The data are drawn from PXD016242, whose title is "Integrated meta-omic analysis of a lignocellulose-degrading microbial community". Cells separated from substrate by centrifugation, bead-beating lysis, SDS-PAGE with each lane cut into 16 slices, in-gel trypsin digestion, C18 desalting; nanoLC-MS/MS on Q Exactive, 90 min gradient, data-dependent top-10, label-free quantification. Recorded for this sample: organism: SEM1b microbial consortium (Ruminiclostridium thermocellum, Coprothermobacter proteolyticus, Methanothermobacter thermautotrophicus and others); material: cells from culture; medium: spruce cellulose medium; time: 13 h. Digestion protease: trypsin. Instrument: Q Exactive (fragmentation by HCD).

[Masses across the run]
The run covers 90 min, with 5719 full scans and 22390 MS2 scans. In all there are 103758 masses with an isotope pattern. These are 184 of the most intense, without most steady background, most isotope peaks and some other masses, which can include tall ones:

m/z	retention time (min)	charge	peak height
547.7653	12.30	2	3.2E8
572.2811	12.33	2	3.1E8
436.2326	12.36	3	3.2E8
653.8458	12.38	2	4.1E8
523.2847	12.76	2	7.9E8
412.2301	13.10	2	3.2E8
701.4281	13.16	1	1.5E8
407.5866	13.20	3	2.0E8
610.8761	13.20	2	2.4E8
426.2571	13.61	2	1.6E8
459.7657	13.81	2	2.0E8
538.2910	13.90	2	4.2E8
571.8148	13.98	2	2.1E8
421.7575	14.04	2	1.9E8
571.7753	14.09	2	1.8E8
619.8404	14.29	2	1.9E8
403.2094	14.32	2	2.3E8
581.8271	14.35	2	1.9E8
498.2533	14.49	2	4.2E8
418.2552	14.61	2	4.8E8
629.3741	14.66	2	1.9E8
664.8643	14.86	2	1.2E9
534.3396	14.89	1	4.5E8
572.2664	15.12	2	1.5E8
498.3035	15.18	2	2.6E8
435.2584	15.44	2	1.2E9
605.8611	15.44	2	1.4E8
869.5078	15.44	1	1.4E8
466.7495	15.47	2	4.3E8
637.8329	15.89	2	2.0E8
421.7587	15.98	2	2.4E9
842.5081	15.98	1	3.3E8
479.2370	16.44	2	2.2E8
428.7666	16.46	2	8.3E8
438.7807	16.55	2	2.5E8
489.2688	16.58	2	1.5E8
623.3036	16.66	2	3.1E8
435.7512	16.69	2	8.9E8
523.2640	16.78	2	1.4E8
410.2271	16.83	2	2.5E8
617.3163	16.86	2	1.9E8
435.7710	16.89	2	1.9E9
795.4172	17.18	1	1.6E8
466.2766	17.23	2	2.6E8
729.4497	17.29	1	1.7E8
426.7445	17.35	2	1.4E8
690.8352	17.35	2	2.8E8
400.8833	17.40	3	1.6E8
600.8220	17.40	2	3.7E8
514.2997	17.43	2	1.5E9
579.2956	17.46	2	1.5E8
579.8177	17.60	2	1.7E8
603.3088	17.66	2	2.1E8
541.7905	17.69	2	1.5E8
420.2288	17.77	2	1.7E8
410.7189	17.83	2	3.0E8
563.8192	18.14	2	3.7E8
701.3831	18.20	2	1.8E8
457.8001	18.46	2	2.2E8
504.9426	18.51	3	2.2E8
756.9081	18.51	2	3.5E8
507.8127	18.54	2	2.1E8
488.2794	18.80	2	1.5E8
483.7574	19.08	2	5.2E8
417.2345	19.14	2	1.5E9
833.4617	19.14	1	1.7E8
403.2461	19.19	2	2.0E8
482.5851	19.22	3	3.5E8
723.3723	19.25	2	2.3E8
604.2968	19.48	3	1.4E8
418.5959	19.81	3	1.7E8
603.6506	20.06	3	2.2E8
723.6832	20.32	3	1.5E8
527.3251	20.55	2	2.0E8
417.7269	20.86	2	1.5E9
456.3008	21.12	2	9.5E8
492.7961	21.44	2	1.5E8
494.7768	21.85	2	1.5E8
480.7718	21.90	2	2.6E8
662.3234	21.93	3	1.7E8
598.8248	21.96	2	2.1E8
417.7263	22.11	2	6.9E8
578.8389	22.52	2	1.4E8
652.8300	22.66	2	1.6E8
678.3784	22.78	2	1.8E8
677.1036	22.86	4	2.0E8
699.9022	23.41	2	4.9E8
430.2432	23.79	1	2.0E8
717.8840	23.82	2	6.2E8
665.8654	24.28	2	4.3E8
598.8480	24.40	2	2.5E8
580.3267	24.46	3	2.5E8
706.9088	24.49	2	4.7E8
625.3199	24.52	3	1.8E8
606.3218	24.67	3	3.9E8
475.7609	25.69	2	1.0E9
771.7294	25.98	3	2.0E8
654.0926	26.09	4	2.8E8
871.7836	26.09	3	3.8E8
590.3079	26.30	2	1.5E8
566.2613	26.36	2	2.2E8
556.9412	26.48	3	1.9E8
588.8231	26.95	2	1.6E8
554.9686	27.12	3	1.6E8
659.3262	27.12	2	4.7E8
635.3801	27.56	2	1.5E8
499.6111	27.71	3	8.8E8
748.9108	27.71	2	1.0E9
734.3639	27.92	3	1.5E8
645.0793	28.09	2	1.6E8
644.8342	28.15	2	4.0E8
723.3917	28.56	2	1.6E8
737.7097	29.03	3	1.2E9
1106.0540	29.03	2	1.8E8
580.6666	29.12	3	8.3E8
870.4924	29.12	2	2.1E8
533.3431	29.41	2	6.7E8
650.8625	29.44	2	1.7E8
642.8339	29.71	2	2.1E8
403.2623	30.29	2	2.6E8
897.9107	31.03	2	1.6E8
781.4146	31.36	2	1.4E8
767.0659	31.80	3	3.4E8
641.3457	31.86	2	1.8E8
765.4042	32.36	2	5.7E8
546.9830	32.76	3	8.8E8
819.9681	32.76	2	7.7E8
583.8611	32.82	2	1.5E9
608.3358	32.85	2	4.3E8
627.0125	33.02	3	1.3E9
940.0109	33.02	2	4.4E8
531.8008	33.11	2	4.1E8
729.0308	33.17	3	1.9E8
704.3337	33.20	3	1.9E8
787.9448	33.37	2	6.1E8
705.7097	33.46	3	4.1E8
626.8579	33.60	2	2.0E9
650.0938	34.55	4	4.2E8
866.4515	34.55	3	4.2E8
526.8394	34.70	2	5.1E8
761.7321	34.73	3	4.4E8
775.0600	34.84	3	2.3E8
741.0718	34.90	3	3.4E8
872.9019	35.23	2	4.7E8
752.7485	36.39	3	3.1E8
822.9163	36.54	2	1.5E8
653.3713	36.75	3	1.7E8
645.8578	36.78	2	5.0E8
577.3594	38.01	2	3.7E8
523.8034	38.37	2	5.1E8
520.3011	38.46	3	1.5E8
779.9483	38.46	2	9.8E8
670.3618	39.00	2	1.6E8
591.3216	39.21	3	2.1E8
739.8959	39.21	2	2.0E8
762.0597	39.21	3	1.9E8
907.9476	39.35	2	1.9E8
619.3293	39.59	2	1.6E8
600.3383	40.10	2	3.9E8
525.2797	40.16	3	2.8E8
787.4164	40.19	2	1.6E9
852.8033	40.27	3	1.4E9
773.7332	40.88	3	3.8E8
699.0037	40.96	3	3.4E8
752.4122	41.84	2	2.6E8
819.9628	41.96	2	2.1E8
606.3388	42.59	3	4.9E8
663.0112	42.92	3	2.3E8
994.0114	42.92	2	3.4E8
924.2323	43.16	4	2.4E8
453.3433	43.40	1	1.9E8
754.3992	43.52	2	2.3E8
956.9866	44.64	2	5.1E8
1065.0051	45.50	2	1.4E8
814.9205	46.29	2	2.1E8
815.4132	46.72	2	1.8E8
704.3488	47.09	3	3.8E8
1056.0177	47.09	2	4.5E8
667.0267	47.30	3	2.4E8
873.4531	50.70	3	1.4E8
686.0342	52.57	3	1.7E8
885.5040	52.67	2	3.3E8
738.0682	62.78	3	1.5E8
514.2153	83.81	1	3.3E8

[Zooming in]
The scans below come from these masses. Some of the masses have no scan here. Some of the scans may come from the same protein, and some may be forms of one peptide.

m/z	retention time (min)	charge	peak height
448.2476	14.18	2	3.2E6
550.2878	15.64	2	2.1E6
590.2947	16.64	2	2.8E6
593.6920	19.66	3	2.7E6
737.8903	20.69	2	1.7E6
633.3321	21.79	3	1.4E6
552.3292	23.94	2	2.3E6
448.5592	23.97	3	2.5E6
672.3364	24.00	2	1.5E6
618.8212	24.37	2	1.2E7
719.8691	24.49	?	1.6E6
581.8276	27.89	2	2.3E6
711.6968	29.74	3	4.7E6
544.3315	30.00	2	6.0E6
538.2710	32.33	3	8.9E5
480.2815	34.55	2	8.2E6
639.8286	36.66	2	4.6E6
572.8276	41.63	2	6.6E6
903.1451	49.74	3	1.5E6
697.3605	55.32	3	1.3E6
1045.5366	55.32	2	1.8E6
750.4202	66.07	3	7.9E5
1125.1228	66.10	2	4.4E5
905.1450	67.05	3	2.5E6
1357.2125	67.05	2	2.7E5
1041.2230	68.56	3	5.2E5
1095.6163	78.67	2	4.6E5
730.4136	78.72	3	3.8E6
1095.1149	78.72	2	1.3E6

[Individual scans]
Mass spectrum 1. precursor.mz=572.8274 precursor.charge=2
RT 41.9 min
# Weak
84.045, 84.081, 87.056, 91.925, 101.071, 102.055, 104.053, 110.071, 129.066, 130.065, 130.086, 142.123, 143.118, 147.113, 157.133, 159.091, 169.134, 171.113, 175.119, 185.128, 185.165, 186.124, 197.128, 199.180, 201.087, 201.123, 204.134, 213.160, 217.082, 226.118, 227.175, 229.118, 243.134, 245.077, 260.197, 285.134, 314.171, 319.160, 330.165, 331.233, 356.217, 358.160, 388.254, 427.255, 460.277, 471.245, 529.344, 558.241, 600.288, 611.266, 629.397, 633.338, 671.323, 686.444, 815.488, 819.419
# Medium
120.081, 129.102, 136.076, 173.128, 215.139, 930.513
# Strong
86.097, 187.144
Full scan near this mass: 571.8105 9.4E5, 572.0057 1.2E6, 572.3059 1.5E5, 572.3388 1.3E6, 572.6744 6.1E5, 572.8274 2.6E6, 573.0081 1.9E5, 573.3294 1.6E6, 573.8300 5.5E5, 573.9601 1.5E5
Top hit: TLDELIEAIK
Assignment confidence: 99%
Peak assignments: 84.045 is Imm-E-H2O, 84.081 is Imm-K-NH3, 86.097 is Imm-L/I, 102.055 is Imm-E, 129.102 is y1-H2O, 130.086 is y1-NH3, 147.113 is y1, 157.133 is internal AI-CO, 185.128 is internal AI, 187.144 is a2, 197.128 is b2-H2O, 199.180 is internal LI-CO, 201.087 is internal EA, 201.123 is internal LD-CO, 215.139 is b2, 217.082 is internal DE-CO, 227.175 is internal LI, 229.118 is internal LD, 243.134 is internal EL, 245.077 is internal DE, 260.197 is y2, 314.171 is internal IEA, 330.165 is b3, 331.233 is y3, 356.217 is internal ELI, 358.160 is internal LDE, 427.255 is internal LIEA, 460.277 is y4, 471.245 is internal LDEL, 686.444 is y6, 815.488 is y7, 930.513 is y8

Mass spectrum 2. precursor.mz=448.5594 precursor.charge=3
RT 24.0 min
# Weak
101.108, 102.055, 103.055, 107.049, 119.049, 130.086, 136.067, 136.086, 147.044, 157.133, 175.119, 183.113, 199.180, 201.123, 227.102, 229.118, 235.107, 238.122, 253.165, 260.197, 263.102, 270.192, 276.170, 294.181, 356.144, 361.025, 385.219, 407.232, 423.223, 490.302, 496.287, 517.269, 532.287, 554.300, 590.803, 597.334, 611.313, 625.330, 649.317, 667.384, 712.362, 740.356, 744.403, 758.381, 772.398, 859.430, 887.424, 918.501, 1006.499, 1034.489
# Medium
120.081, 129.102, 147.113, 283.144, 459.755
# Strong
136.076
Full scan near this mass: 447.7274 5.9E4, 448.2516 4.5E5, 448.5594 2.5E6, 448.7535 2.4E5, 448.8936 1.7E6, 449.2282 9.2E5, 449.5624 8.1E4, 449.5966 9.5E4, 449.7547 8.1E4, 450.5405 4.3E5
Top hit: YFDIRPEEFK
Assignment confidence: 99%
Peak assignments: 101.108 is Imm-K, 102.055 is Imm-E, 120.081 is Imm-F, 129.102 is y1-H2O, 130.086 is y1-NH3, 136.076 is Imm-Y, 147.113 is y1, 201.123 is internal DI-CO, 227.102 is internal PE, 229.118 is internal DI, 235.107 is internal FD-CO, 263.102 is internal FD, 270.192 is internal IR, 276.170 is y2-H2O, 283.144 is a2, 294.181 is y2, 356.144 is internal PEE, 385.219 is internal DIR, 423.223 is y3, 459.755 is y7^2, 496.287 is internal IRPE, 517.269 is y8^2, 532.287 is internal FDIR, 590.803 is y9^2, 649.317 is y5, 918.501 is y7

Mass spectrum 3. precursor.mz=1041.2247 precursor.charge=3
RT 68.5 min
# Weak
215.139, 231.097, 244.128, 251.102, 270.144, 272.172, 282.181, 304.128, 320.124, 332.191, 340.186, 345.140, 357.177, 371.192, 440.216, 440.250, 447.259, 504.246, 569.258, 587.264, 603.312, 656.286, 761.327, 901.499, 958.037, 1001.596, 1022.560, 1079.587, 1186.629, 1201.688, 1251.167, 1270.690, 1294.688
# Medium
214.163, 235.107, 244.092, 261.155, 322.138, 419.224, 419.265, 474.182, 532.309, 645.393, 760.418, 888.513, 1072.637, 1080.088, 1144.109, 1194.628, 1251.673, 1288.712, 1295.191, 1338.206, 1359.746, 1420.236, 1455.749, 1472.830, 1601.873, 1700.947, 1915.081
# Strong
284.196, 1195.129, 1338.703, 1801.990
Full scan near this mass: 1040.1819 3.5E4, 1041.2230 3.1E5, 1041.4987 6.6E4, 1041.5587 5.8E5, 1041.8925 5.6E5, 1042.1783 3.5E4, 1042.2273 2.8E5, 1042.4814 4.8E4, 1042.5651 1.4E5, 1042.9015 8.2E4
Top hit: VIAYSSLTENEITVELASEALKDILSANK
Assignment confidence: 99%
Peak assignments: 215.139 is internal LT, 231.097 is internal TE, 235.107 is internal AY, 244.092 is internal EN, 244.128 is y2-NH3, 251.102 is internal YS, 261.155 is y2, 284.196 is b3, 304.128 is internal AYS-H2O, 322.138 is internal AYS, 332.191 is y3, 345.140 is internal TEN, 357.177 is internal NEI, 419.224 is y4, 419.265 is a4, 447.259 is b4, 474.182 is internal TENE, 532.309 is y5, 603.312 is b6-H2O, 645.393 is y6, 760.418 is y7, 888.513 is y8, 901.499 is y17^2, 958.037 is y18^2, 1001.596 is y9, 1022.560 is y19^2, 1072.637 is y10, 1079.587 is y20^2, 1080.088 is y20^2 13C, 1144.109 is y21^2, 1194.628 is y22^2, 1195.129 is y22^2 13C, 1201.688 is y11, 1251.167 is y23^2, 1251.673 is y23^2 13C, 1270.690 is y12-H2O, 1288.712 is y12, 1294.688 is y24^2, 1295.191 is y24^2 13C, 1338.206 is y25^2, 1338.703 is y25^2 13C, 1359.746 is y13, 1472.830 is y14, 1601.873 is y15, 1700.947 is y16, 1801.990 is y17, 1915.081 is y18

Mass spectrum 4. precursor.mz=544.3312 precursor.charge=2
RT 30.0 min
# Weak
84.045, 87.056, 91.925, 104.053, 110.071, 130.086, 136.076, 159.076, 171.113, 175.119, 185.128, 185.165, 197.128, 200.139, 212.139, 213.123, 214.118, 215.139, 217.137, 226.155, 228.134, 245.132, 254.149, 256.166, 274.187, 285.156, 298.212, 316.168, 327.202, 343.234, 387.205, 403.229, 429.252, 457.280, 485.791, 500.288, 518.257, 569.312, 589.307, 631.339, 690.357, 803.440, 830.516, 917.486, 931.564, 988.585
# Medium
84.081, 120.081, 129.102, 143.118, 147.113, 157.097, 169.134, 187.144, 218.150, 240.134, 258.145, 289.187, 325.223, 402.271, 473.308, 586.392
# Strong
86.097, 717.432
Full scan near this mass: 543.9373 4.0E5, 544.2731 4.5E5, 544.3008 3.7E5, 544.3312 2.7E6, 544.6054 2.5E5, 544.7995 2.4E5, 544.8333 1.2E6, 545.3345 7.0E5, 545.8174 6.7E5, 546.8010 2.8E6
Top hit: VGTLMLAIAAK
Assignment confidence: 99%
Peak assignments: 84.081 is Imm-K-NH3, 86.097 is Imm-L/I, 104.053 is Imm-M, 129.102 is a2, 130.086 is y1-NH3, 147.113 is y1, 157.097 is b2, 159.076 is internal GT, 185.128 is internal LA, 187.144 is internal TL-CO, 197.128 is internal TL-H2O, 200.139 is y2-H2O, 215.139 is internal TL, 217.137 is internal LM-CO, 218.150 is y2, 240.134 is b3-H2O, 245.132 is internal LM, 256.166 is internal AIA, 258.145 is b3, 289.187 is y3, 298.212 is internal LAI, 316.168 is internal MLA, 327.202 is internal AIAA, 402.271 is y4, 429.252 is internal LMLA, 457.280 is y9-H2O^2, 473.308 is y5, 485.791 is y10-H2O^2, 586.392 is y6, 717.432 is y7, 830.516 is y8, 931.564 is y9, 988.585 is y10

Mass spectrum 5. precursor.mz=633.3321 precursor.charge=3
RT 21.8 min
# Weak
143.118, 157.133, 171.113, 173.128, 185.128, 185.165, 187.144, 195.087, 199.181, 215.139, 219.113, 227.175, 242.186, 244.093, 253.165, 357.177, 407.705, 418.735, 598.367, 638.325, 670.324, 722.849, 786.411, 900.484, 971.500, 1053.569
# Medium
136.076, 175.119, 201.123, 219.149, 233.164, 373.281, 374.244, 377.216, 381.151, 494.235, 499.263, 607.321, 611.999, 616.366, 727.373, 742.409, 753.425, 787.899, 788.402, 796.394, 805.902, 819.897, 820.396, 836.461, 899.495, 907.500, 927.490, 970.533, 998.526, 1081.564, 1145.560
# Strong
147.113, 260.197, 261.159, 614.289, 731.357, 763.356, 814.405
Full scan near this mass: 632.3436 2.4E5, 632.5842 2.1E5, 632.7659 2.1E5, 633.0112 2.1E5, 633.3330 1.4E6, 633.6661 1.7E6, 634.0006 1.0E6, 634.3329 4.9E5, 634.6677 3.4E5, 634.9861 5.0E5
Top hit: LRNDDLSLAM(ox)HGADLLK
Assignment confidence: 99%
Peak assignments: 147.113 is y1, 157.133 is internal LA-CO, 173.128 is internal LS-CO, 185.128 is internal LA, 187.144 is y3^2, 195.087 is internal HG, 199.181 is internal LL-CO, 201.123 is internal LS, 227.175 is internal LL, 242.186 is y2-H2O, 244.093 is internal GAD, 253.165 is b2-NH3, 260.197 is y2, 357.177 is internal GADL, 373.281 is y3, 377.216 is y7^2, 381.151 is internal HGAD, 407.705 is b7^2, 499.263 is b4, 611.999 is prec-CH4SO^3, 614.289 is b5, 616.366 is y6, 670.324 is b12^2, 727.373 is b6, 753.425 is y7, 763.356 is b14^2, 786.411 is a7, 796.394 is b7-H2O, 805.902 is y15-H2O^2, 814.405 is b7, 819.897 is b15^2, 820.396 is b15^2 13C, 836.461 is y8-CH4SO, 899.495 is a8, 907.500 is y9-CH4SO, 927.490 is b8, 970.533 is a9, 971.500 is y9, 998.526 is b9, 1081.564 is b10-CH4SO, 1145.560 is b10

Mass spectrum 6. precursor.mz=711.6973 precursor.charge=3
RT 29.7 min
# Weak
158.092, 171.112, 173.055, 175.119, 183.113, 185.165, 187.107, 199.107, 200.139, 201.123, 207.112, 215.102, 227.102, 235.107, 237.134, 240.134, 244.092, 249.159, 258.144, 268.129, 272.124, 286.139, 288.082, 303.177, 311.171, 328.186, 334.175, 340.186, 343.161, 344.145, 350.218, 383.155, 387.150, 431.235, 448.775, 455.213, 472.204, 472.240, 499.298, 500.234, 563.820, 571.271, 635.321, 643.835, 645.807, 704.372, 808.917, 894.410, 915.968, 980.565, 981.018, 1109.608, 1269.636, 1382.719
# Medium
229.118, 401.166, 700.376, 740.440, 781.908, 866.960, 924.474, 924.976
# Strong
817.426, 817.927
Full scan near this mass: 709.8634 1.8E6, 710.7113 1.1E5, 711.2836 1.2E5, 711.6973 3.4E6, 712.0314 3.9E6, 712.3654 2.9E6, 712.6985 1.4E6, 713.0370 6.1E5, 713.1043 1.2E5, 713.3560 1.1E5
Top hit: GDLDVAYLC(cam)ETRPVLQGAR
Assignment confidence: 99%
Peak assignments: 158.092 is y1-NH3, 171.112 is internal VA, 173.055 is b2, 175.119 is y1, 187.107 is internal DV-CO, 201.123 is internal DL-CO, 207.112 is internal AY-CO, 215.102 is internal DV, 229.118 is internal DL, 235.107 is internal AY, 258.144 is a3, 268.129 is b3-H2O, 286.139 is b3, 303.177 is y3, 328.186 is internal LDV, 334.175 is internal VAY, 344.145 is internal DLD, 383.155 is b4-H2O, 401.166 is b4, 431.235 is y4, 448.775 is y8^2, 472.240 is a5, 499.298 is y9^2, 500.234 is b5, 563.820 is y10^2, 571.271 is b6, 635.321 is y11-NH3^2, 643.835 is y11^2, 700.376 is y12^2, 740.440 is y7, 781.908 is y13^2, 808.917 is y14-NH3^2, 817.426 is y14^2, 817.927 is y14^2 13C, 866.960 is y15^2, 924.474 is y16^2, 924.976 is y16^2 13C, 980.565 is y9-NH3, 981.018 is y17^2, 1109.608 is y10-NH3, 1269.636 is y11-NH3, 1382.719 is y12-NH3

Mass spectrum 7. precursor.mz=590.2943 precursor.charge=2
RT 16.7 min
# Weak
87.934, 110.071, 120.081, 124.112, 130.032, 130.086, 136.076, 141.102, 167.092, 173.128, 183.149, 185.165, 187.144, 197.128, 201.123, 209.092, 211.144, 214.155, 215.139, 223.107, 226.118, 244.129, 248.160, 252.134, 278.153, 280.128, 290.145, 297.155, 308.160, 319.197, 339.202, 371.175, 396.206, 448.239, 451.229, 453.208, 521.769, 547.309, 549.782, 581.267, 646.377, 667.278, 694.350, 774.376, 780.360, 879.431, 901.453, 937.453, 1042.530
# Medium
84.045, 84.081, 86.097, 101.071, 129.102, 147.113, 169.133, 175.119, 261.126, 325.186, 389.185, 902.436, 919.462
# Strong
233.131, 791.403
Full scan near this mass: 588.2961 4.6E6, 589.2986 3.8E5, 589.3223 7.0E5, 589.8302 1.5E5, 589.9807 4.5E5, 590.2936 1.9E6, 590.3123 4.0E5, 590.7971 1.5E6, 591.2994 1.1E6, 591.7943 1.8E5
Top hit: M(ox)IQPLQYDR
Assignment confidence: 99%
Peak assignments: 84.045 is Imm-Q-NH3, 86.097 is Imm-L/I, 101.071 is Imm-Q, 136.076 is Imm-Y, 175.119 is y1, 183.149 is internal PL-CO, 197.128 is b2-CH4SO, 211.144 is internal PL, 226.118 is internal QP, 233.131 is a2, 261.126 is b2, 290.145 is y2, 325.186 is b3-CH4SO, 339.202 is internal IQP, 371.175 is b3-H2O, 389.185 is b3, 396.206 is y6^2, 451.229 is y7-H2O^2, 453.208 is y3, 581.267 is y4, 694.350 is y5, 774.376 is y6-NH3, 791.403 is y6, 901.453 is y7-H2O, 902.436 is y7-NH3, 919.462 is y7

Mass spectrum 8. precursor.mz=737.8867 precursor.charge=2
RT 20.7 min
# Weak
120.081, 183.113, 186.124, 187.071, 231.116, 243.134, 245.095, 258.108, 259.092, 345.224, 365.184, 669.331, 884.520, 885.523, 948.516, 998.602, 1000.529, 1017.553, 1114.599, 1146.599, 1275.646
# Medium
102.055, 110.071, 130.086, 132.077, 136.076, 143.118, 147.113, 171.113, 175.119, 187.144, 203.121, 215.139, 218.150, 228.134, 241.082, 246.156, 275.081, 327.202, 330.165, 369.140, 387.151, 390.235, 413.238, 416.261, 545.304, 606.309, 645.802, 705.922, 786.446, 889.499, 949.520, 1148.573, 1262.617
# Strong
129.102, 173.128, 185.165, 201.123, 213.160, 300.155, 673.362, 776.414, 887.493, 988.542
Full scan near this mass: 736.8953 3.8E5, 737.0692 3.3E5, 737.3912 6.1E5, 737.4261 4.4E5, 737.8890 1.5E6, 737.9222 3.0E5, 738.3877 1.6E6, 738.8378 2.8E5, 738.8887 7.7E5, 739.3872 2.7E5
Top hit: VLNC(cam)TTIQEAVAR
Assignment confidence: 99%
Peak assignments: 102.055 is Imm-E, 175.119 is y1, 185.165 is a2, 213.160 is b2, 246.156 is y2, 300.155 is internal EAV, 327.202 is b3, 345.224 is y3, 416.261 is y4, 545.304 is y5, 673.362 is y6, 786.446 is y7, 887.493 is y8, 988.542 is y9, 1148.573 is y10, 1262.617 is y11

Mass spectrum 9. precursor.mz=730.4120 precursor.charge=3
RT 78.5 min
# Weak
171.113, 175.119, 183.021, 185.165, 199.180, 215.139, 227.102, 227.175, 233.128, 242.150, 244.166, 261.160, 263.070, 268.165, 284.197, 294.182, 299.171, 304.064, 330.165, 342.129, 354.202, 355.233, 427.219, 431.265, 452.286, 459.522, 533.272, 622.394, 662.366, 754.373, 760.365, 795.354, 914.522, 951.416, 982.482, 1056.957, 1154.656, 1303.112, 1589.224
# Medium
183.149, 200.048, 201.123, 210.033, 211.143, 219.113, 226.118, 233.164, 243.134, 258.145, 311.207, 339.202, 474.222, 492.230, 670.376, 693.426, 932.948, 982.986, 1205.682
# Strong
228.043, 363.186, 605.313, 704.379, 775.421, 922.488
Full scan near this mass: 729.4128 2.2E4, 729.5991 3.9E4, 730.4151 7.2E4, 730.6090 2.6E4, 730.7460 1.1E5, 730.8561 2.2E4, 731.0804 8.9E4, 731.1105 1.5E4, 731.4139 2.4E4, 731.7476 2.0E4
Top hit: GAPLLGLAGAYGLLFAVLESEK
Assignment confidence: 99%
Peak assignments: 171.113 is internal LG, 183.149 is internal PL-CO, 199.180 is internal LL-CO, 211.143 is internal PL, 215.139 is internal LE-CO, 219.113 is internal FA, 226.118 is b3, 227.175 is internal LL, 233.164 is internal LF-CO, 242.150 is internal GLA, 243.134 is internal LE, 258.145 is y2-H2O, 261.160 is internal LF, 284.197 is internal LLG, 299.171 is internal GLAG, 311.207 is a4, 330.165 is internal LES, 339.202 is b4, 355.233 is internal LGLA, 363.186 is y3, 431.265 is internal GLLF, 452.286 is b5, 474.222 is y4-H2O, 492.230 is y4, 605.313 is y5, 622.394 is b7, 693.426 is b8, 704.379 is y6, 775.421 is y7, 922.488 is y8, 1154.656 is b13, 1205.682 is y11

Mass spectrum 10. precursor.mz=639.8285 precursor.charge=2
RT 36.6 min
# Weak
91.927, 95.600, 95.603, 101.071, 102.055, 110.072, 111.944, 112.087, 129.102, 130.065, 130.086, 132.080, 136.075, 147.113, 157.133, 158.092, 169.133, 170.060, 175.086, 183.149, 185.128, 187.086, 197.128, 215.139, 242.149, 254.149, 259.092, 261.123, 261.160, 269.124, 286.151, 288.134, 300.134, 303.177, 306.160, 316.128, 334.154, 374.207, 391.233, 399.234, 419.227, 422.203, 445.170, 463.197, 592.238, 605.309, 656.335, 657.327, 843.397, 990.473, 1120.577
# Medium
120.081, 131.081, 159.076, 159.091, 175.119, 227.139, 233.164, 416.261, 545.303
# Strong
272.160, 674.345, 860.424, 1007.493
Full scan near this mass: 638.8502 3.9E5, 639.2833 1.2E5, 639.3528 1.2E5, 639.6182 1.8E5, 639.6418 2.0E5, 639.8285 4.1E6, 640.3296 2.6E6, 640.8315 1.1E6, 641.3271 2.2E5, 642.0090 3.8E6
Top hit: SALFWEELQR
Assignment confidence: 99%
Peak assignments: 101.071 is Imm-Q, 102.055 is Imm-E, 112.087 is Imm-R-NH3, 120.081 is Imm-F, 131.081 is a2, 157.133 is internal AL-CO, 158.092 is y1-NH3, 159.076 is b2, 159.091 is Imm-W, 175.119 is y1, 185.128 is internal AL, 233.164 is internal LF-CO, 242.149 is internal LQ, 254.149 is b3-H2O, 259.092 is internal EE, 261.160 is internal LF, 272.160 is b3, 286.151 is y2-NH3, 288.134 is internal WE-CO, 303.177 is y2, 306.160 is internal FW-CO, 316.128 is internal WE, 334.154 is internal FW, 391.233 is a4, 399.234 is y3-NH3, 416.261 is y3, 419.227 is b4, 422.203 is y6-NH3^2, 445.170 is internal WEE, 463.197 is internal FWE, 545.303 is y4, 592.238 is internal FWEE, 605.309 is b5, 656.335 is y5-H2O, 674.345 is y5, 843.397 is y6-NH3, 860.424 is y6, 990.473 is y7-NH3, 1007.493 is y7, 1120.577 is y8

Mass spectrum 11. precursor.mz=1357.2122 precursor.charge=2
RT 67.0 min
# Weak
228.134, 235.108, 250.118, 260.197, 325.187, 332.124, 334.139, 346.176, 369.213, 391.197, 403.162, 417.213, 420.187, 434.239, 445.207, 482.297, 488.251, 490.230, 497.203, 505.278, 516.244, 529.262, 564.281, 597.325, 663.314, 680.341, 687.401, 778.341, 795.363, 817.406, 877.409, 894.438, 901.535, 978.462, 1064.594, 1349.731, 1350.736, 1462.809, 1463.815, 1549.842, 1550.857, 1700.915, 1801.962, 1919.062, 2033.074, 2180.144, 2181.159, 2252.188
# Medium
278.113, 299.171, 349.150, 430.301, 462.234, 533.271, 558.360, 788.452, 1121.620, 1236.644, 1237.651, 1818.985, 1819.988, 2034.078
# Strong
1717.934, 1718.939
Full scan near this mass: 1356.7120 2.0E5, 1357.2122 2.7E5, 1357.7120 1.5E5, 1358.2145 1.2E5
Top hit: ALNYAFDVTPASLIDGYITEQGILK via the M+1 peak
Assignment confidence: 99%
Peak assignments: 228.134 is internal LN, 235.108 is internal YA, 250.118 is internal NY-CO, 260.197 is y2, 278.113 is internal NY, 299.171 is b3, 334.139 is internal AFD, 349.150 is internal NYA, 369.213 is internal VTPA, 391.197 is internal LNY, 430.301 is y4, 434.239 is a4, 445.207 is b4-NH3, 462.234 is b4, 482.297 is internal PASLI, 497.203 is internal YAFD, 505.278 is a5, 516.244 is b5-NH3, 533.271 is b5, 558.360 is y5, 597.325 is internal PASLID, 663.314 is b6-NH3, 680.341 is b6, 687.401 is y6, 778.341 is b7-NH3, 788.452 is y7, 795.363 is b7, 877.409 is b8-NH3, 894.438 is b8, 901.535 is y8, 978.462 is b9-NH3, 1064.594 is y9, 1121.620 is y10, 1236.644 is y11, 1237.651 is y11 13C, 1349.731 is y12, 1350.736 is y12 13C, 1462.809 is y13, 1463.815 is y13 13C, 1549.842 is y14, 1550.857 is y14 13C, 1700.915 is y16-NH3, 1717.934 is y16, 1718.939 is y16 13C, 1801.962 is y17-NH3, 1818.985 is y17, 1819.988 is y17 13C, 2033.074 is y19, 2034.078 is y19 13C, 2180.144 is y20, 2181.159 is y20 13C

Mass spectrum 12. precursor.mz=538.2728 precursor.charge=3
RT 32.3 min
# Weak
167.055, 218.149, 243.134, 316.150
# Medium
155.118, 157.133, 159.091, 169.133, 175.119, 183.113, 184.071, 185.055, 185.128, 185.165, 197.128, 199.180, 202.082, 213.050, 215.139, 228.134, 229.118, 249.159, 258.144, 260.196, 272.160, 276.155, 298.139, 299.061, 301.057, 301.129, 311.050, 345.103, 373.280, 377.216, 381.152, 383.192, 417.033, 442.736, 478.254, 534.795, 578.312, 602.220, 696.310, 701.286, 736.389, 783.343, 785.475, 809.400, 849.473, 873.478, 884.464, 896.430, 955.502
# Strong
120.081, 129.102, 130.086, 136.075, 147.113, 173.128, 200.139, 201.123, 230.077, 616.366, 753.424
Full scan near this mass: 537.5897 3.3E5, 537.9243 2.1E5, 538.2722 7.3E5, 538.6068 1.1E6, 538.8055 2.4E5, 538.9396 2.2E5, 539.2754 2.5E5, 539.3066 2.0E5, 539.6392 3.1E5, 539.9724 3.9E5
Compared with scan 5, the neutral mass is about 285.18 Da lighter. Recurring here: scan 5's y1, y2, y3, y6, y7 and y7^2.
Top hit: NDDLSLAMHGADLLK
Assignment confidence: 99%
Peak assignments: 129.102 is y1-H2O, 130.086 is y1-NH3, 147.113 is y1, 202.082 is a2, 213.050 is b2-NH3, 230.077 is b2, 260.196 is y2, 272.160 is internal SLA, 298.139 is internal DLS-H2O, 316.150 is internal DLS, 345.103 is b3, 373.280 is y3, 377.216 is y7^2, 381.152 is internal HGAD, 442.736 is y8^2, 478.254 is y9^2, 534.795 is y10^2, 578.312 is y11^2, 616.366 is y6, 753.424 is y7, 884.464 is y8, 955.502 is y9

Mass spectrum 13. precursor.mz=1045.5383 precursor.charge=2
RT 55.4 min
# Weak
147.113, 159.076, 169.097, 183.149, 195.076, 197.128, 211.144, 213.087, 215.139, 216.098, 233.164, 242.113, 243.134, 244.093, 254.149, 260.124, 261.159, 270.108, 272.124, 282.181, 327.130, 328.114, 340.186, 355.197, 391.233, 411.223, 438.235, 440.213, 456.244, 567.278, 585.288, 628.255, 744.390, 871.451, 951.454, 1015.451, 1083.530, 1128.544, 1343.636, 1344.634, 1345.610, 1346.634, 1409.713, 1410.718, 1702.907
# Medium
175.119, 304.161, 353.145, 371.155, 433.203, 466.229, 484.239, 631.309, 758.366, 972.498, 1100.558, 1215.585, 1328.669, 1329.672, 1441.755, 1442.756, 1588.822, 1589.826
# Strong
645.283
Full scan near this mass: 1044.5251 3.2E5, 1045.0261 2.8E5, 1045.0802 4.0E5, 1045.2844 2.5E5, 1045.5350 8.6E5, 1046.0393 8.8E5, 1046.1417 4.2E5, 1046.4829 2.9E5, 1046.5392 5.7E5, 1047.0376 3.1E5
Top hit: ETGTLFLLDQTLLPDEER
Assignment confidence: 99%
Peak assignments: 159.076 is internal TG, 175.119 is y1, 183.149 is internal LP-CO, 197.128 is internal TL-H2O, 211.144 is internal LP, 213.087 is b2-H2O, 215.139 is internal TL, 216.098 is internal DQ-CO, 233.164 is internal LF-CO, 244.093 is internal DQ, 260.124 is a3, 261.159 is internal LF, 270.108 is b3-H2O, 304.161 is y2, 371.155 is b4-H2O, 433.203 is y3, 484.239 is b5-H2O, 628.255 is y5-NH3, 631.309 is b6-H2O, 645.283 is y5, 744.390 is b7-H2O, 758.366 is y6, 871.451 is y7, 972.498 is y8, 1083.530 is y9-NH3, 1100.558 is y9, 1215.585 is y10, 1328.669 is y11, 1329.672 is y11 13C, 1441.755 is y12, 1442.756 is y12 13C, 1588.822 is y13, 1589.826 is y13 13C

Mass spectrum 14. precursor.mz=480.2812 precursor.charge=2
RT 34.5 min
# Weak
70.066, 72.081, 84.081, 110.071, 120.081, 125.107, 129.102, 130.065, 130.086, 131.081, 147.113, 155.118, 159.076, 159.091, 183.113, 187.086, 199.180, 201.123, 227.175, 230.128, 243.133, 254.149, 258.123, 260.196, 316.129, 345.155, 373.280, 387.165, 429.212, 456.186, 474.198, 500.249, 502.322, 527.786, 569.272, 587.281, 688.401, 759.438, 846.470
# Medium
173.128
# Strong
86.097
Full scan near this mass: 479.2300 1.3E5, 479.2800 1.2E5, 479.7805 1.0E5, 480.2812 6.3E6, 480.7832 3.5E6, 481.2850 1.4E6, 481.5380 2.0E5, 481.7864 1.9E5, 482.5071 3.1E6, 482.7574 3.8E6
Top hit: LSAWELLK
Assignment confidence: 99%
Peak assignments: 84.081 is Imm-K-NH3, 86.097 is Imm-L/I, 129.102 is y1-H2O, 130.086 is y1-NH3, 131.081 is internal SA-CO, 147.113 is y1, 159.076 is internal SA, 159.091 is Imm-W, 173.128 is a2, 183.113 is b2-H2O, 199.180 is internal LL-CO, 201.123 is b2, 227.175 is internal LL, 230.128 is internal AW-CO, 243.133 is internal EL, 254.149 is b3-H2O, 258.123 is internal AW, 260.196 is y2, 316.129 is internal WE, 345.155 is internal SAW, 373.280 is y3, 387.165 is internal AWE, 429.212 is internal WEL, 474.198 is internal SAWE, 500.249 is internal AWEL, 502.322 is y4, 569.272 is b5-H2O, 587.281 is b5, 688.401 is y5, 759.438 is y6, 846.470 is y7

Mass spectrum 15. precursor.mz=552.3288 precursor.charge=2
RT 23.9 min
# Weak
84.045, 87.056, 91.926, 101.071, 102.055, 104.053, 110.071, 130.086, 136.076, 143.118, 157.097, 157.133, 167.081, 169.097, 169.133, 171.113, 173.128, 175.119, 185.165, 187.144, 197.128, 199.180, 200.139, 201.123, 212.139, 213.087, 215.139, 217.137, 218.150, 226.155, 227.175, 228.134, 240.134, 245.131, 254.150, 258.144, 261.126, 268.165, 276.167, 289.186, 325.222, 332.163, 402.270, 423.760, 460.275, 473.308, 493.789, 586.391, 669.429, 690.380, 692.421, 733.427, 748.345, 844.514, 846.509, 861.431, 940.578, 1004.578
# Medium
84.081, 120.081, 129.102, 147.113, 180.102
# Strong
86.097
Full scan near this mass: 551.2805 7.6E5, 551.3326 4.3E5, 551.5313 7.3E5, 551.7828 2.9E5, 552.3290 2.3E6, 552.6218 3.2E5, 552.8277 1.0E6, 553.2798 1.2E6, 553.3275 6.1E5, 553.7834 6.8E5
Against scan 4, the neutral mass is about 16.00 Da heavier. The peaks in common include that scan's b2, b3, y1, y2, y3, y4, y5 and y6. Moved by the same mass: that scan's y7 to 733.427, y8 to 846.509, y10 to 1004.578.
Top hit: VGTLM(ox)LAIAAK
Assignment confidence: 99%
Peak assignments: 84.081 is Imm-K-NH3, 86.097 is Imm-L/I, 104.053 is Imm-M, 129.102 is a2, 130.086 is y1-NH3, 147.113 is y1, 157.097 is b2, 187.144 is internal TL-CO, 197.128 is internal TL-H2O, 200.139 is y2-H2O, 201.123 is y2-NH3, 215.139 is internal TL, 218.150 is y2, 240.134 is b3-H2O, 258.144 is b3, 261.126 is internal LM(ox), 289.186 is y3, 332.163 is internal M(ox)LA, 402.270 is y4, 423.760 is y8^2, 473.308 is y5, 493.789 is y10-H2O^2, 586.391 is y6, 669.429 is y7-CH4SO, 733.427 is y7, 846.509 is y8, 940.578 is y10-CH4SO, 1004.578 is y10

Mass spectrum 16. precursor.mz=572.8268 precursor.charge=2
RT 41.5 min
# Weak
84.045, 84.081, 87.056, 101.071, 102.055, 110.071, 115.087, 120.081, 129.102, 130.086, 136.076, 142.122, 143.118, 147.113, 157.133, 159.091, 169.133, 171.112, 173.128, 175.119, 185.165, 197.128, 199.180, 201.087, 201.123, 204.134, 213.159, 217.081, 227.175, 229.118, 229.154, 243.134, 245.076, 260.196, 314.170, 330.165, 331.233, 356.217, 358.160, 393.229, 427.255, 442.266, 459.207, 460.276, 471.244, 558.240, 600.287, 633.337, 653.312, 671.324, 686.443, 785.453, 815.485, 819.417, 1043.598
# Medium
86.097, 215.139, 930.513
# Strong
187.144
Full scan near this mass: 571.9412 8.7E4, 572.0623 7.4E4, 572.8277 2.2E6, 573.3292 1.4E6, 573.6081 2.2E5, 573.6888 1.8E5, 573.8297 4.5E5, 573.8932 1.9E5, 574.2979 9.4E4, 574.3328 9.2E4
The same precursor as scan 1 and at about the same time. The peaks in common include that scan's b3, y1, y2, y3, y4, y6, y7 and y8.
Top hit: TLDELIEAIK
Assignment confidence: 99%
Peak assignments: 84.045 is Imm-E-H2O, 84.081 is Imm-K-NH3, 86.097 is Imm-L/I, 102.055 is Imm-E, 129.102 is y1-H2O, 130.086 is y1-NH3, 147.113 is y1, 187.144 is a2, 197.128 is b2-H2O, 199.180 is internal LI-CO, 201.087 is internal EA, 201.123 is internal LD-CO, 215.139 is b2, 217.081 is internal DE-CO, 227.175 is internal LI, 229.118 is internal LD, 243.134 is internal EL, 245.076 is internal DE, 260.196 is y2, 314.170 is internal IEA, 330.165 is b3, 331.233 is y3, 356.217 is internal ELI, 358.160 is internal LDE, 427.255 is internal LIEA, 442.266 is y4-H2O, 459.207 is b4, 460.276 is y4, 471.244 is internal LDEL, 686.443 is y6, 815.485 is y7, 930.513 is y8, 1043.598 is y9

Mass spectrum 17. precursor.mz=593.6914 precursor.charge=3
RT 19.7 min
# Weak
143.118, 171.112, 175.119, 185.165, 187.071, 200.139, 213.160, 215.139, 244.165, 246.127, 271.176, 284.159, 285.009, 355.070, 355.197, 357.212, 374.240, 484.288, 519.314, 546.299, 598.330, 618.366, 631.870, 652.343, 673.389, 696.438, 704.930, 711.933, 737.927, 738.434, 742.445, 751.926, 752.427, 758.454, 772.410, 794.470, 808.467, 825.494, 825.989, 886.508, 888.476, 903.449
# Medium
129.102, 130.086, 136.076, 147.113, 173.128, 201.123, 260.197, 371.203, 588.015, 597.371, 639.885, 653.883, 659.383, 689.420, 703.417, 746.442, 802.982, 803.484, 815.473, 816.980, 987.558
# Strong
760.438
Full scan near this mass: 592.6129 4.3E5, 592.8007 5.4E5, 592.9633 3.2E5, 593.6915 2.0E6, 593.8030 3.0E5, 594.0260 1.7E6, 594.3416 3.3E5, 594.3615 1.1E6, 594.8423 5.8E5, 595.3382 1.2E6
Top hit: RVDLLVNARPTAVNLK
Assignment confidence: 99%
Peak assignments: 129.102 is y1-H2O, 130.086 is y1-NH3, 143.118 is internal AV-CO, 147.113 is y1, 171.112 is internal AV, 185.165 is internal LV-CO, 213.160 is internal LV, 260.197 is y2, 357.212 is y3-NH3, 371.203 is b3, 374.240 is y3, 484.288 is b4, 519.314 is b9^2, 588.015 is prec-NH3^3, 597.371 is b5, 618.366 is b11^2, 639.885 is y12-NH3^2, 653.883 is b12^2, 696.438 is b6, 703.417 is b13^2, 704.930 is y13^2, 742.445 is y7, 751.926 is b14-NH3^2, 752.427 is b14-NH3^2 13C, 760.438 is b14^2, 802.982 is y15-H2O^2, 803.484 is y15-H2O^2 13C, 808.467 is b15-NH3^2, 816.980 is b15^2

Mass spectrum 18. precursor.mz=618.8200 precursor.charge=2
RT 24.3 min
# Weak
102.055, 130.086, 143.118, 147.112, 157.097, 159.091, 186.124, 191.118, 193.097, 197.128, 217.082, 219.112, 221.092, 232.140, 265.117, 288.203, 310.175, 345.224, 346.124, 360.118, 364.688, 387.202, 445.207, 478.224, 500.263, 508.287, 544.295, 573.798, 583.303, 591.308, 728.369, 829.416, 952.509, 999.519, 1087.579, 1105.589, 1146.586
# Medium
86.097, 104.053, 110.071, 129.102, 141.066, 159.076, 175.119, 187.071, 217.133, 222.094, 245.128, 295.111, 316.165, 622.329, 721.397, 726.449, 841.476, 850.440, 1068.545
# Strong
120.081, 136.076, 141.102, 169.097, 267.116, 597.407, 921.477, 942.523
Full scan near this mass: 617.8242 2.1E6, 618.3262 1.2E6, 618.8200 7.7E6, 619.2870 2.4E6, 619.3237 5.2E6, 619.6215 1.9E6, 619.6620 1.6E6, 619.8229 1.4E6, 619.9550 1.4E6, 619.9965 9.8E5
Top hit: APFAEVNYIGR
Assignment confidence: 99%
Peak assignments: 86.097 is Imm-L/I, 102.055 is Imm-E, 120.081 is Imm-F, 136.076 is Imm-Y, 141.102 is a2, 169.097 is b2, 175.119 is y1, 191.118 is internal FA-CO, 217.133 is internal PF-CO, 219.112 is internal FA, 232.140 is y2, 245.128 is internal PF, 316.165 is b3, 345.224 is y3, 387.202 is b4, 445.207 is internal PFAE, 508.287 is y4, 583.303 is y10^2, 622.329 is y5, 721.397 is y6, 850.440 is y7, 921.477 is y8, 1068.545 is y9
Looks chimeric with: GEDSTGYFGLTHLESSR (3+, m/z 619.29): 187.071 is b2, 478.224 is y4, 591.308 is y5, 728.369 is y6, 829.416 is y7, 999.519 is y9, 1146.586 is y10

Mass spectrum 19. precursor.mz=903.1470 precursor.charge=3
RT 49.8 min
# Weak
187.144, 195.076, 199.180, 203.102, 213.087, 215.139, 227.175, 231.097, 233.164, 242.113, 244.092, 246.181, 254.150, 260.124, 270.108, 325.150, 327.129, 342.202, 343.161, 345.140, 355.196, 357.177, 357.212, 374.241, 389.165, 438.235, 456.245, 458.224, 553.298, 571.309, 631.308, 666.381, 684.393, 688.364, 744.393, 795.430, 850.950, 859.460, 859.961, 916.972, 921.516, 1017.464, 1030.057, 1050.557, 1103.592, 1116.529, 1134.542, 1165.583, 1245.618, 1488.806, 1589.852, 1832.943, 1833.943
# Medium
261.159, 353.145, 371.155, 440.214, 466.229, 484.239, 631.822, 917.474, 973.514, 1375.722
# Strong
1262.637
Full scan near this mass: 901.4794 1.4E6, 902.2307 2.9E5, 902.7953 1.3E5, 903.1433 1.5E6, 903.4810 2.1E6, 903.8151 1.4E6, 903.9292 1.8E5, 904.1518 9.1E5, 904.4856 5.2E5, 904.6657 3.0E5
Compared with scan 13, the neutral mass is about 617.36 Da heavier. Moved by the same mass: scan 13's y2 to 921.516 (y7 here), y3 to 1050.557 (y8 here), y5 to 1262.637 (y10 here), y6 to 1375.722 (y11 here), y7 to 1488.806 (y12 here).
Top hit: ETGTLFLLDQTLLPDEERYVQVK
Assignment confidence: 99%
Peak assignments: 187.144 is internal TL-CO, 199.180 is internal LL-CO, 203.102 is a2, 213.087 is b2-H2O, 215.139 is internal TL, 227.175 is internal LL, 231.097 is b2, 233.164 is internal LF-CO, 244.092 is internal DQ, 246.181 is y2, 260.124 is a3, 261.159 is internal LF, 270.108 is b3-H2O, 327.129 is internal DQT-H2O, 342.202 is internal LLD, 345.140 is internal DQT, 357.177 is internal LDQ, 357.212 is y3-NH3, 371.155 is b4-H2O, 374.241 is y3, 389.165 is b4, 458.224 is internal LDQT, 484.239 is b5-H2O, 631.308 is b6-H2O, 631.822 is y10^2, 688.364 is y11^2, 744.393 is b7-H2O, 795.430 is y13^2, 850.950 is y14-NH3^2, 859.460 is y14^2, 859.961 is y14^2 13C, 916.972 is y15^2, 917.474 is y15^2 13C, 921.516 is y7, 973.514 is y16^2, 1030.057 is y17^2, 1050.557 is y8, 1103.592 is y18^2, 1165.583 is y9, 1245.618 is y10-NH3, 1262.637 is y10, 1375.722 is y11, 1488.806 is y12, 1589.852 is y13, 1832.943 is y15, 1833.943 is y15 13C

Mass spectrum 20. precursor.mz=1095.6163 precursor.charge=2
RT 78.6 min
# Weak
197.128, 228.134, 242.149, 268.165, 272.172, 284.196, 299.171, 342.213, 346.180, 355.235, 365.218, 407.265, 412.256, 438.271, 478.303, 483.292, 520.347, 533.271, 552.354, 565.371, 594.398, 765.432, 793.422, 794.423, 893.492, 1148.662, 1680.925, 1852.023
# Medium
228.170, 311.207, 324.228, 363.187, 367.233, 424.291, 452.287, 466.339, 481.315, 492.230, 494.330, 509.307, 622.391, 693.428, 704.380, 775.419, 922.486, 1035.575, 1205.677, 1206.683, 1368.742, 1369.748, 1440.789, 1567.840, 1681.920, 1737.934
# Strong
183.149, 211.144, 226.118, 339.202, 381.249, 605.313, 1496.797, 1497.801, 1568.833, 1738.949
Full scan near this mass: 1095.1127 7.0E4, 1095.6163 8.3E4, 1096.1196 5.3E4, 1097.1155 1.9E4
Top hit: GAPLLGLAGAYGLLFAVLESEK via the M+1 peak
Assignment confidence: 99%
Peak assignments: 183.149 is internal PL-CO, 211.144 is internal PL, 226.118 is b3, 242.149 is internal GLA, 284.196 is internal LLG, 299.171 is internal GLAG, 311.207 is a4, 324.228 is internal PLL, 339.202 is b4, 355.235 is internal LGLA, 363.187 is y3, 381.249 is internal PLLG, 424.291 is a5, 452.287 is b5, 481.315 is a6, 492.230 is y4, 494.330 is internal PLLGL, 509.307 is b6, 565.371 is internal PLLGLA, 594.398 is a7, 605.313 is y5, 622.391 is b7, 693.428 is b8, 704.380 is y6, 775.419 is y7, 922.486 is y8, 1035.575 is y9, 1148.662 is y10, 1205.677 is y11, 1206.683 is y11 13C, 1368.742 is y12, 1369.748 is y12 13C, 1496.797 is y14, 1497.801 is y14 13C, 1567.840 is y15, 1568.833 is y15 13C, 1680.925 is y16, 1681.920 is y16 13C, 1737.934 is y17, 1738.949 is y17 13C

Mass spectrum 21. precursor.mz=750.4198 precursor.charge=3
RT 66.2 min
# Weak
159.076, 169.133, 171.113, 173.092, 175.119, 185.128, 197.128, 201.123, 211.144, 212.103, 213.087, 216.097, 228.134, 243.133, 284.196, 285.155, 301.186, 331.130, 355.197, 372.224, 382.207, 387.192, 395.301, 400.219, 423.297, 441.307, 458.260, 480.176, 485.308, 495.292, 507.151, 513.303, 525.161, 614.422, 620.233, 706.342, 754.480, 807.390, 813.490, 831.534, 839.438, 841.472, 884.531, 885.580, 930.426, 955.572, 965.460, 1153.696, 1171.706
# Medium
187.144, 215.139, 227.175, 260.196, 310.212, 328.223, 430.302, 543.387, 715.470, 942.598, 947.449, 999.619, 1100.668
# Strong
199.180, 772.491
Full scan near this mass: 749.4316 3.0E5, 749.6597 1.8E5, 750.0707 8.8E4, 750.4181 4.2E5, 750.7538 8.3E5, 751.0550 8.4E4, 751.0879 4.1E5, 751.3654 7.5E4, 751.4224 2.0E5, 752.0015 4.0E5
Top hit: ILTIC(triox)NTGTLATGGIGTALGIIK
Assignment confidence: 85%
Peak assignments: 159.076 is internal TG, 171.113 is internal GI, 173.092 is internal AT, 185.128 is internal LA, 187.144 is y3^2, 197.128 is internal LT-H2O, 199.180 is a2, 215.139 is internal LT, 216.097 is internal NT, 227.175 is b2, 228.134 is internal GGI, 260.196 is y2, 284.196 is internal LGI, 285.155 is internal GGIG, 310.212 is b3-H2O, 328.223 is b3, 423.297 is b4-H2O, 430.302 is y4, 441.307 is b4, 480.176 is internal TIC(triox)N, 543.387 is y5, 614.422 is y6, 706.342 is b6, 715.470 is y7, 754.480 is y8-H2O, 772.491 is y8, 807.390 is b7, 885.580 is y9, 942.598 is y10, 947.449 is b9-H2O, 965.460 is b9, 999.619 is y11, 1100.668 is y12, 1153.696 is y13-H2O, 1171.706 is y13

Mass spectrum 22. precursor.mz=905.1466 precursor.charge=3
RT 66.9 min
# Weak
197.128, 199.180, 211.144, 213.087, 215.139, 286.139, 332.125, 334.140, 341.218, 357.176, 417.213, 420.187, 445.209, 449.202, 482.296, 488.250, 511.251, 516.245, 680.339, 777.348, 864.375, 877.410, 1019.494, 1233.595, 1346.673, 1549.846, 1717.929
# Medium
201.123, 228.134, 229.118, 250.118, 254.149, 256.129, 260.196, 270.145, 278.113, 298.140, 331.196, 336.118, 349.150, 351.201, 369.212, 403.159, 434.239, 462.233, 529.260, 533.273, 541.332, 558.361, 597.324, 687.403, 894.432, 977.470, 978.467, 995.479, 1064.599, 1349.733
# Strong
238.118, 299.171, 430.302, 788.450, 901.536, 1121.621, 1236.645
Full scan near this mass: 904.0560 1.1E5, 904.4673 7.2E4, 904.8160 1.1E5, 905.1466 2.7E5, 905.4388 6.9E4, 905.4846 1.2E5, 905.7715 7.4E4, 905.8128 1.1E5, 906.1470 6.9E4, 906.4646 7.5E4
Top hit: ALNYAFDVTPASLIDGYITEQGILK via the M+1 peak
Assignment confidence: 99%
Peak assignments: 197.128 is internal IT-H2O, 201.123 is internal VT, 215.139 is internal IT, 228.134 is internal LN, 229.118 is internal ID, 238.118 is internal PAS-H2O, 250.118 is internal NY-CO, 256.129 is internal PAS, 260.196 is y2, 270.145 is internal TPA, 278.113 is internal NY, 286.139 is internal IDG, 299.171 is b3, 334.140 is internal AFD, 336.118 is internal DGY, 349.150 is internal NYA, 357.176 is internal TPAS, 369.212 is internal VTPA, 430.302 is y4, 434.239 is a4, 445.209 is b4-NH3, 449.202 is internal IDGY, 462.233 is b4, 482.296 is internal PASLI, 516.245 is b5-NH3, 533.273 is b5, 541.332 is y5-NH3, 558.361 is y5, 597.324 is internal PASLID, 680.339 is b6, 687.403 is y6, 777.348 is b7-H2O, 788.450 is y7, 877.410 is b8-NH3, 894.432 is b8, 901.536 is y8, 977.470 is b9-H2O, 978.467 is b9-NH3, 995.479 is b9, 1064.599 is y9, 1121.621 is y10, 1236.645 is y11, 1346.673 is b13-NH3, 1349.733 is y12, 1549.846 is y14, 1717.929 is y16

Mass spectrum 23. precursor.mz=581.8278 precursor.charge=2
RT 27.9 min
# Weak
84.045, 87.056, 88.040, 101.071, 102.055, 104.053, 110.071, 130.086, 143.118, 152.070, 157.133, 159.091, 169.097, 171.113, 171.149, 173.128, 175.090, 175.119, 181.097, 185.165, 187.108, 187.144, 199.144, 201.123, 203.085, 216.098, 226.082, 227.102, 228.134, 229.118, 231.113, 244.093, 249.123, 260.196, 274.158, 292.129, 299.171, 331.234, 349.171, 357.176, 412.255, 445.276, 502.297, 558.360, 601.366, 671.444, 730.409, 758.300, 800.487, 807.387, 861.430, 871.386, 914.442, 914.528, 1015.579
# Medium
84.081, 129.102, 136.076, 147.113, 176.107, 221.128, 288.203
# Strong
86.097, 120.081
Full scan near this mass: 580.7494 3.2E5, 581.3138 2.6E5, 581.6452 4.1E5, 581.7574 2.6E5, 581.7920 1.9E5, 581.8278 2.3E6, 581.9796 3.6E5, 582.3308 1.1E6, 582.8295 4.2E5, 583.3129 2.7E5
Top hit: FTNELINAIK
Assignment confidence: 99%
Peak assignments: 84.045 is Imm-E-H2O, 84.081 is Imm-K-NH3, 86.097 is Imm-L/I, 87.056 is Imm-N, 102.055 is Imm-E, 120.081 is Imm-F, 129.102 is y1-H2O, 130.086 is y1-NH3, 147.113 is y1, 216.098 is internal TN, 221.128 is a2, 226.082 is internal NE-H2O, 228.134 is internal IN, 231.113 is b2-H2O, 244.093 is internal NE, 249.123 is b2, 260.196 is y2, 299.171 is internal INA, 331.234 is y3, 357.176 is internal NEL, 412.255 is internal LINA, 445.276 is y4, 558.360 is y5, 671.444 is y6, 800.487 is y7, 914.528 is y8, 1015.579 is y9

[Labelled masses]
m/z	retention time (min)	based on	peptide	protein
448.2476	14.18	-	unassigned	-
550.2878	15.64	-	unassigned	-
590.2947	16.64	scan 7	M(ox)IQPLQYDR	gcn
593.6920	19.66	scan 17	RVDLLVNARPTAVNLK	gcn
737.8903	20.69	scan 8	VLNC(cam)TTIQEAVAR	dnaA
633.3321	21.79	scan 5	LRNDDLSLAM(ox)HGADLLK	gcn
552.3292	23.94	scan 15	VGTLM(ox)LAIAAK	gcn
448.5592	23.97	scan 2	YFDIRPEEFK	dnaA
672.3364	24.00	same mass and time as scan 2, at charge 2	YFDIRPEEFK	dnaA
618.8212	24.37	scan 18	APFAEVNYIGR	gcn
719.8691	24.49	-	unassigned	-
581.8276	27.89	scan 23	FTNELINAIK	dnaA
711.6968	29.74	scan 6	GDLDVAYLC(cam)ETRPVLQGAR	gcn
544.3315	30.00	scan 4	VGTLMLAIAAK	gcn
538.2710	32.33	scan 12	NDDLSLAMHGADLLK	gcn
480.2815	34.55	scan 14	LSAWELLK	gcn
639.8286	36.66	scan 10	SALFWEELQR	gcn
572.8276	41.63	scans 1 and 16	TLDELIEAIK	gcn
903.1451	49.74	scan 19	ETGTLFLLDQTLLPDEERYVQVK	gcn
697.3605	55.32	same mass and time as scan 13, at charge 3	ETGTLFLLDQTLLPDEER	gcn
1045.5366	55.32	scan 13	ETGTLFLLDQTLLPDEER	gcn
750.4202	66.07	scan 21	ILTIC(triox)NTGTLATGGIGTALGIIK	gcn
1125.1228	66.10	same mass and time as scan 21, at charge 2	ILTIC(triox)NTGTLATGGIGTALGIIK	gcn
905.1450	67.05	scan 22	ALNYAFDVTPASLIDGYITEQGILK via the M+1 peak	gcn
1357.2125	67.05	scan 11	ALNYAFDVTPASLIDGYITEQGILK via the M+1 peak	gcn
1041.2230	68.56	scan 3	VIAYSSLTENEITVELASEALKDILSANK	dnaA
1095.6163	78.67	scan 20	GAPLLGLAGAYGLLFAVLESEK via the M+1 peak	gcn
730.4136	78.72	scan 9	GAPLLGLAGAYGLLFAVLESEK	gcn
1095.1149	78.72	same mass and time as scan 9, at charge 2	GAPLLGLAGAYGLLFAVLESEK	gcn

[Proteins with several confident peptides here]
- Scans 1, 4, 5, 6, 7, 9, 10, 11, 12, 13, 14, 15, 16, 17, 18, 19, 20, 21 and 22: 15 peptides of Methylthioribose-1-phosphate isomerase (gcn, B5Y9H1, Coprothermobacter proteolyticus). These scans cover residues 1-42, 48-95, 129-145, 150-172, 178-204, 246-256 and 306-341 of its 341 residues.
- Scans 2, 3, 8 and 23: 4 peptides of Chromosomal replication initiator protein DnaA (dnaA, A3DHZ4, Acetivibrio thermocellus). These scans cover residues 181-190, 317-345 and 348-370 of its 443 residues.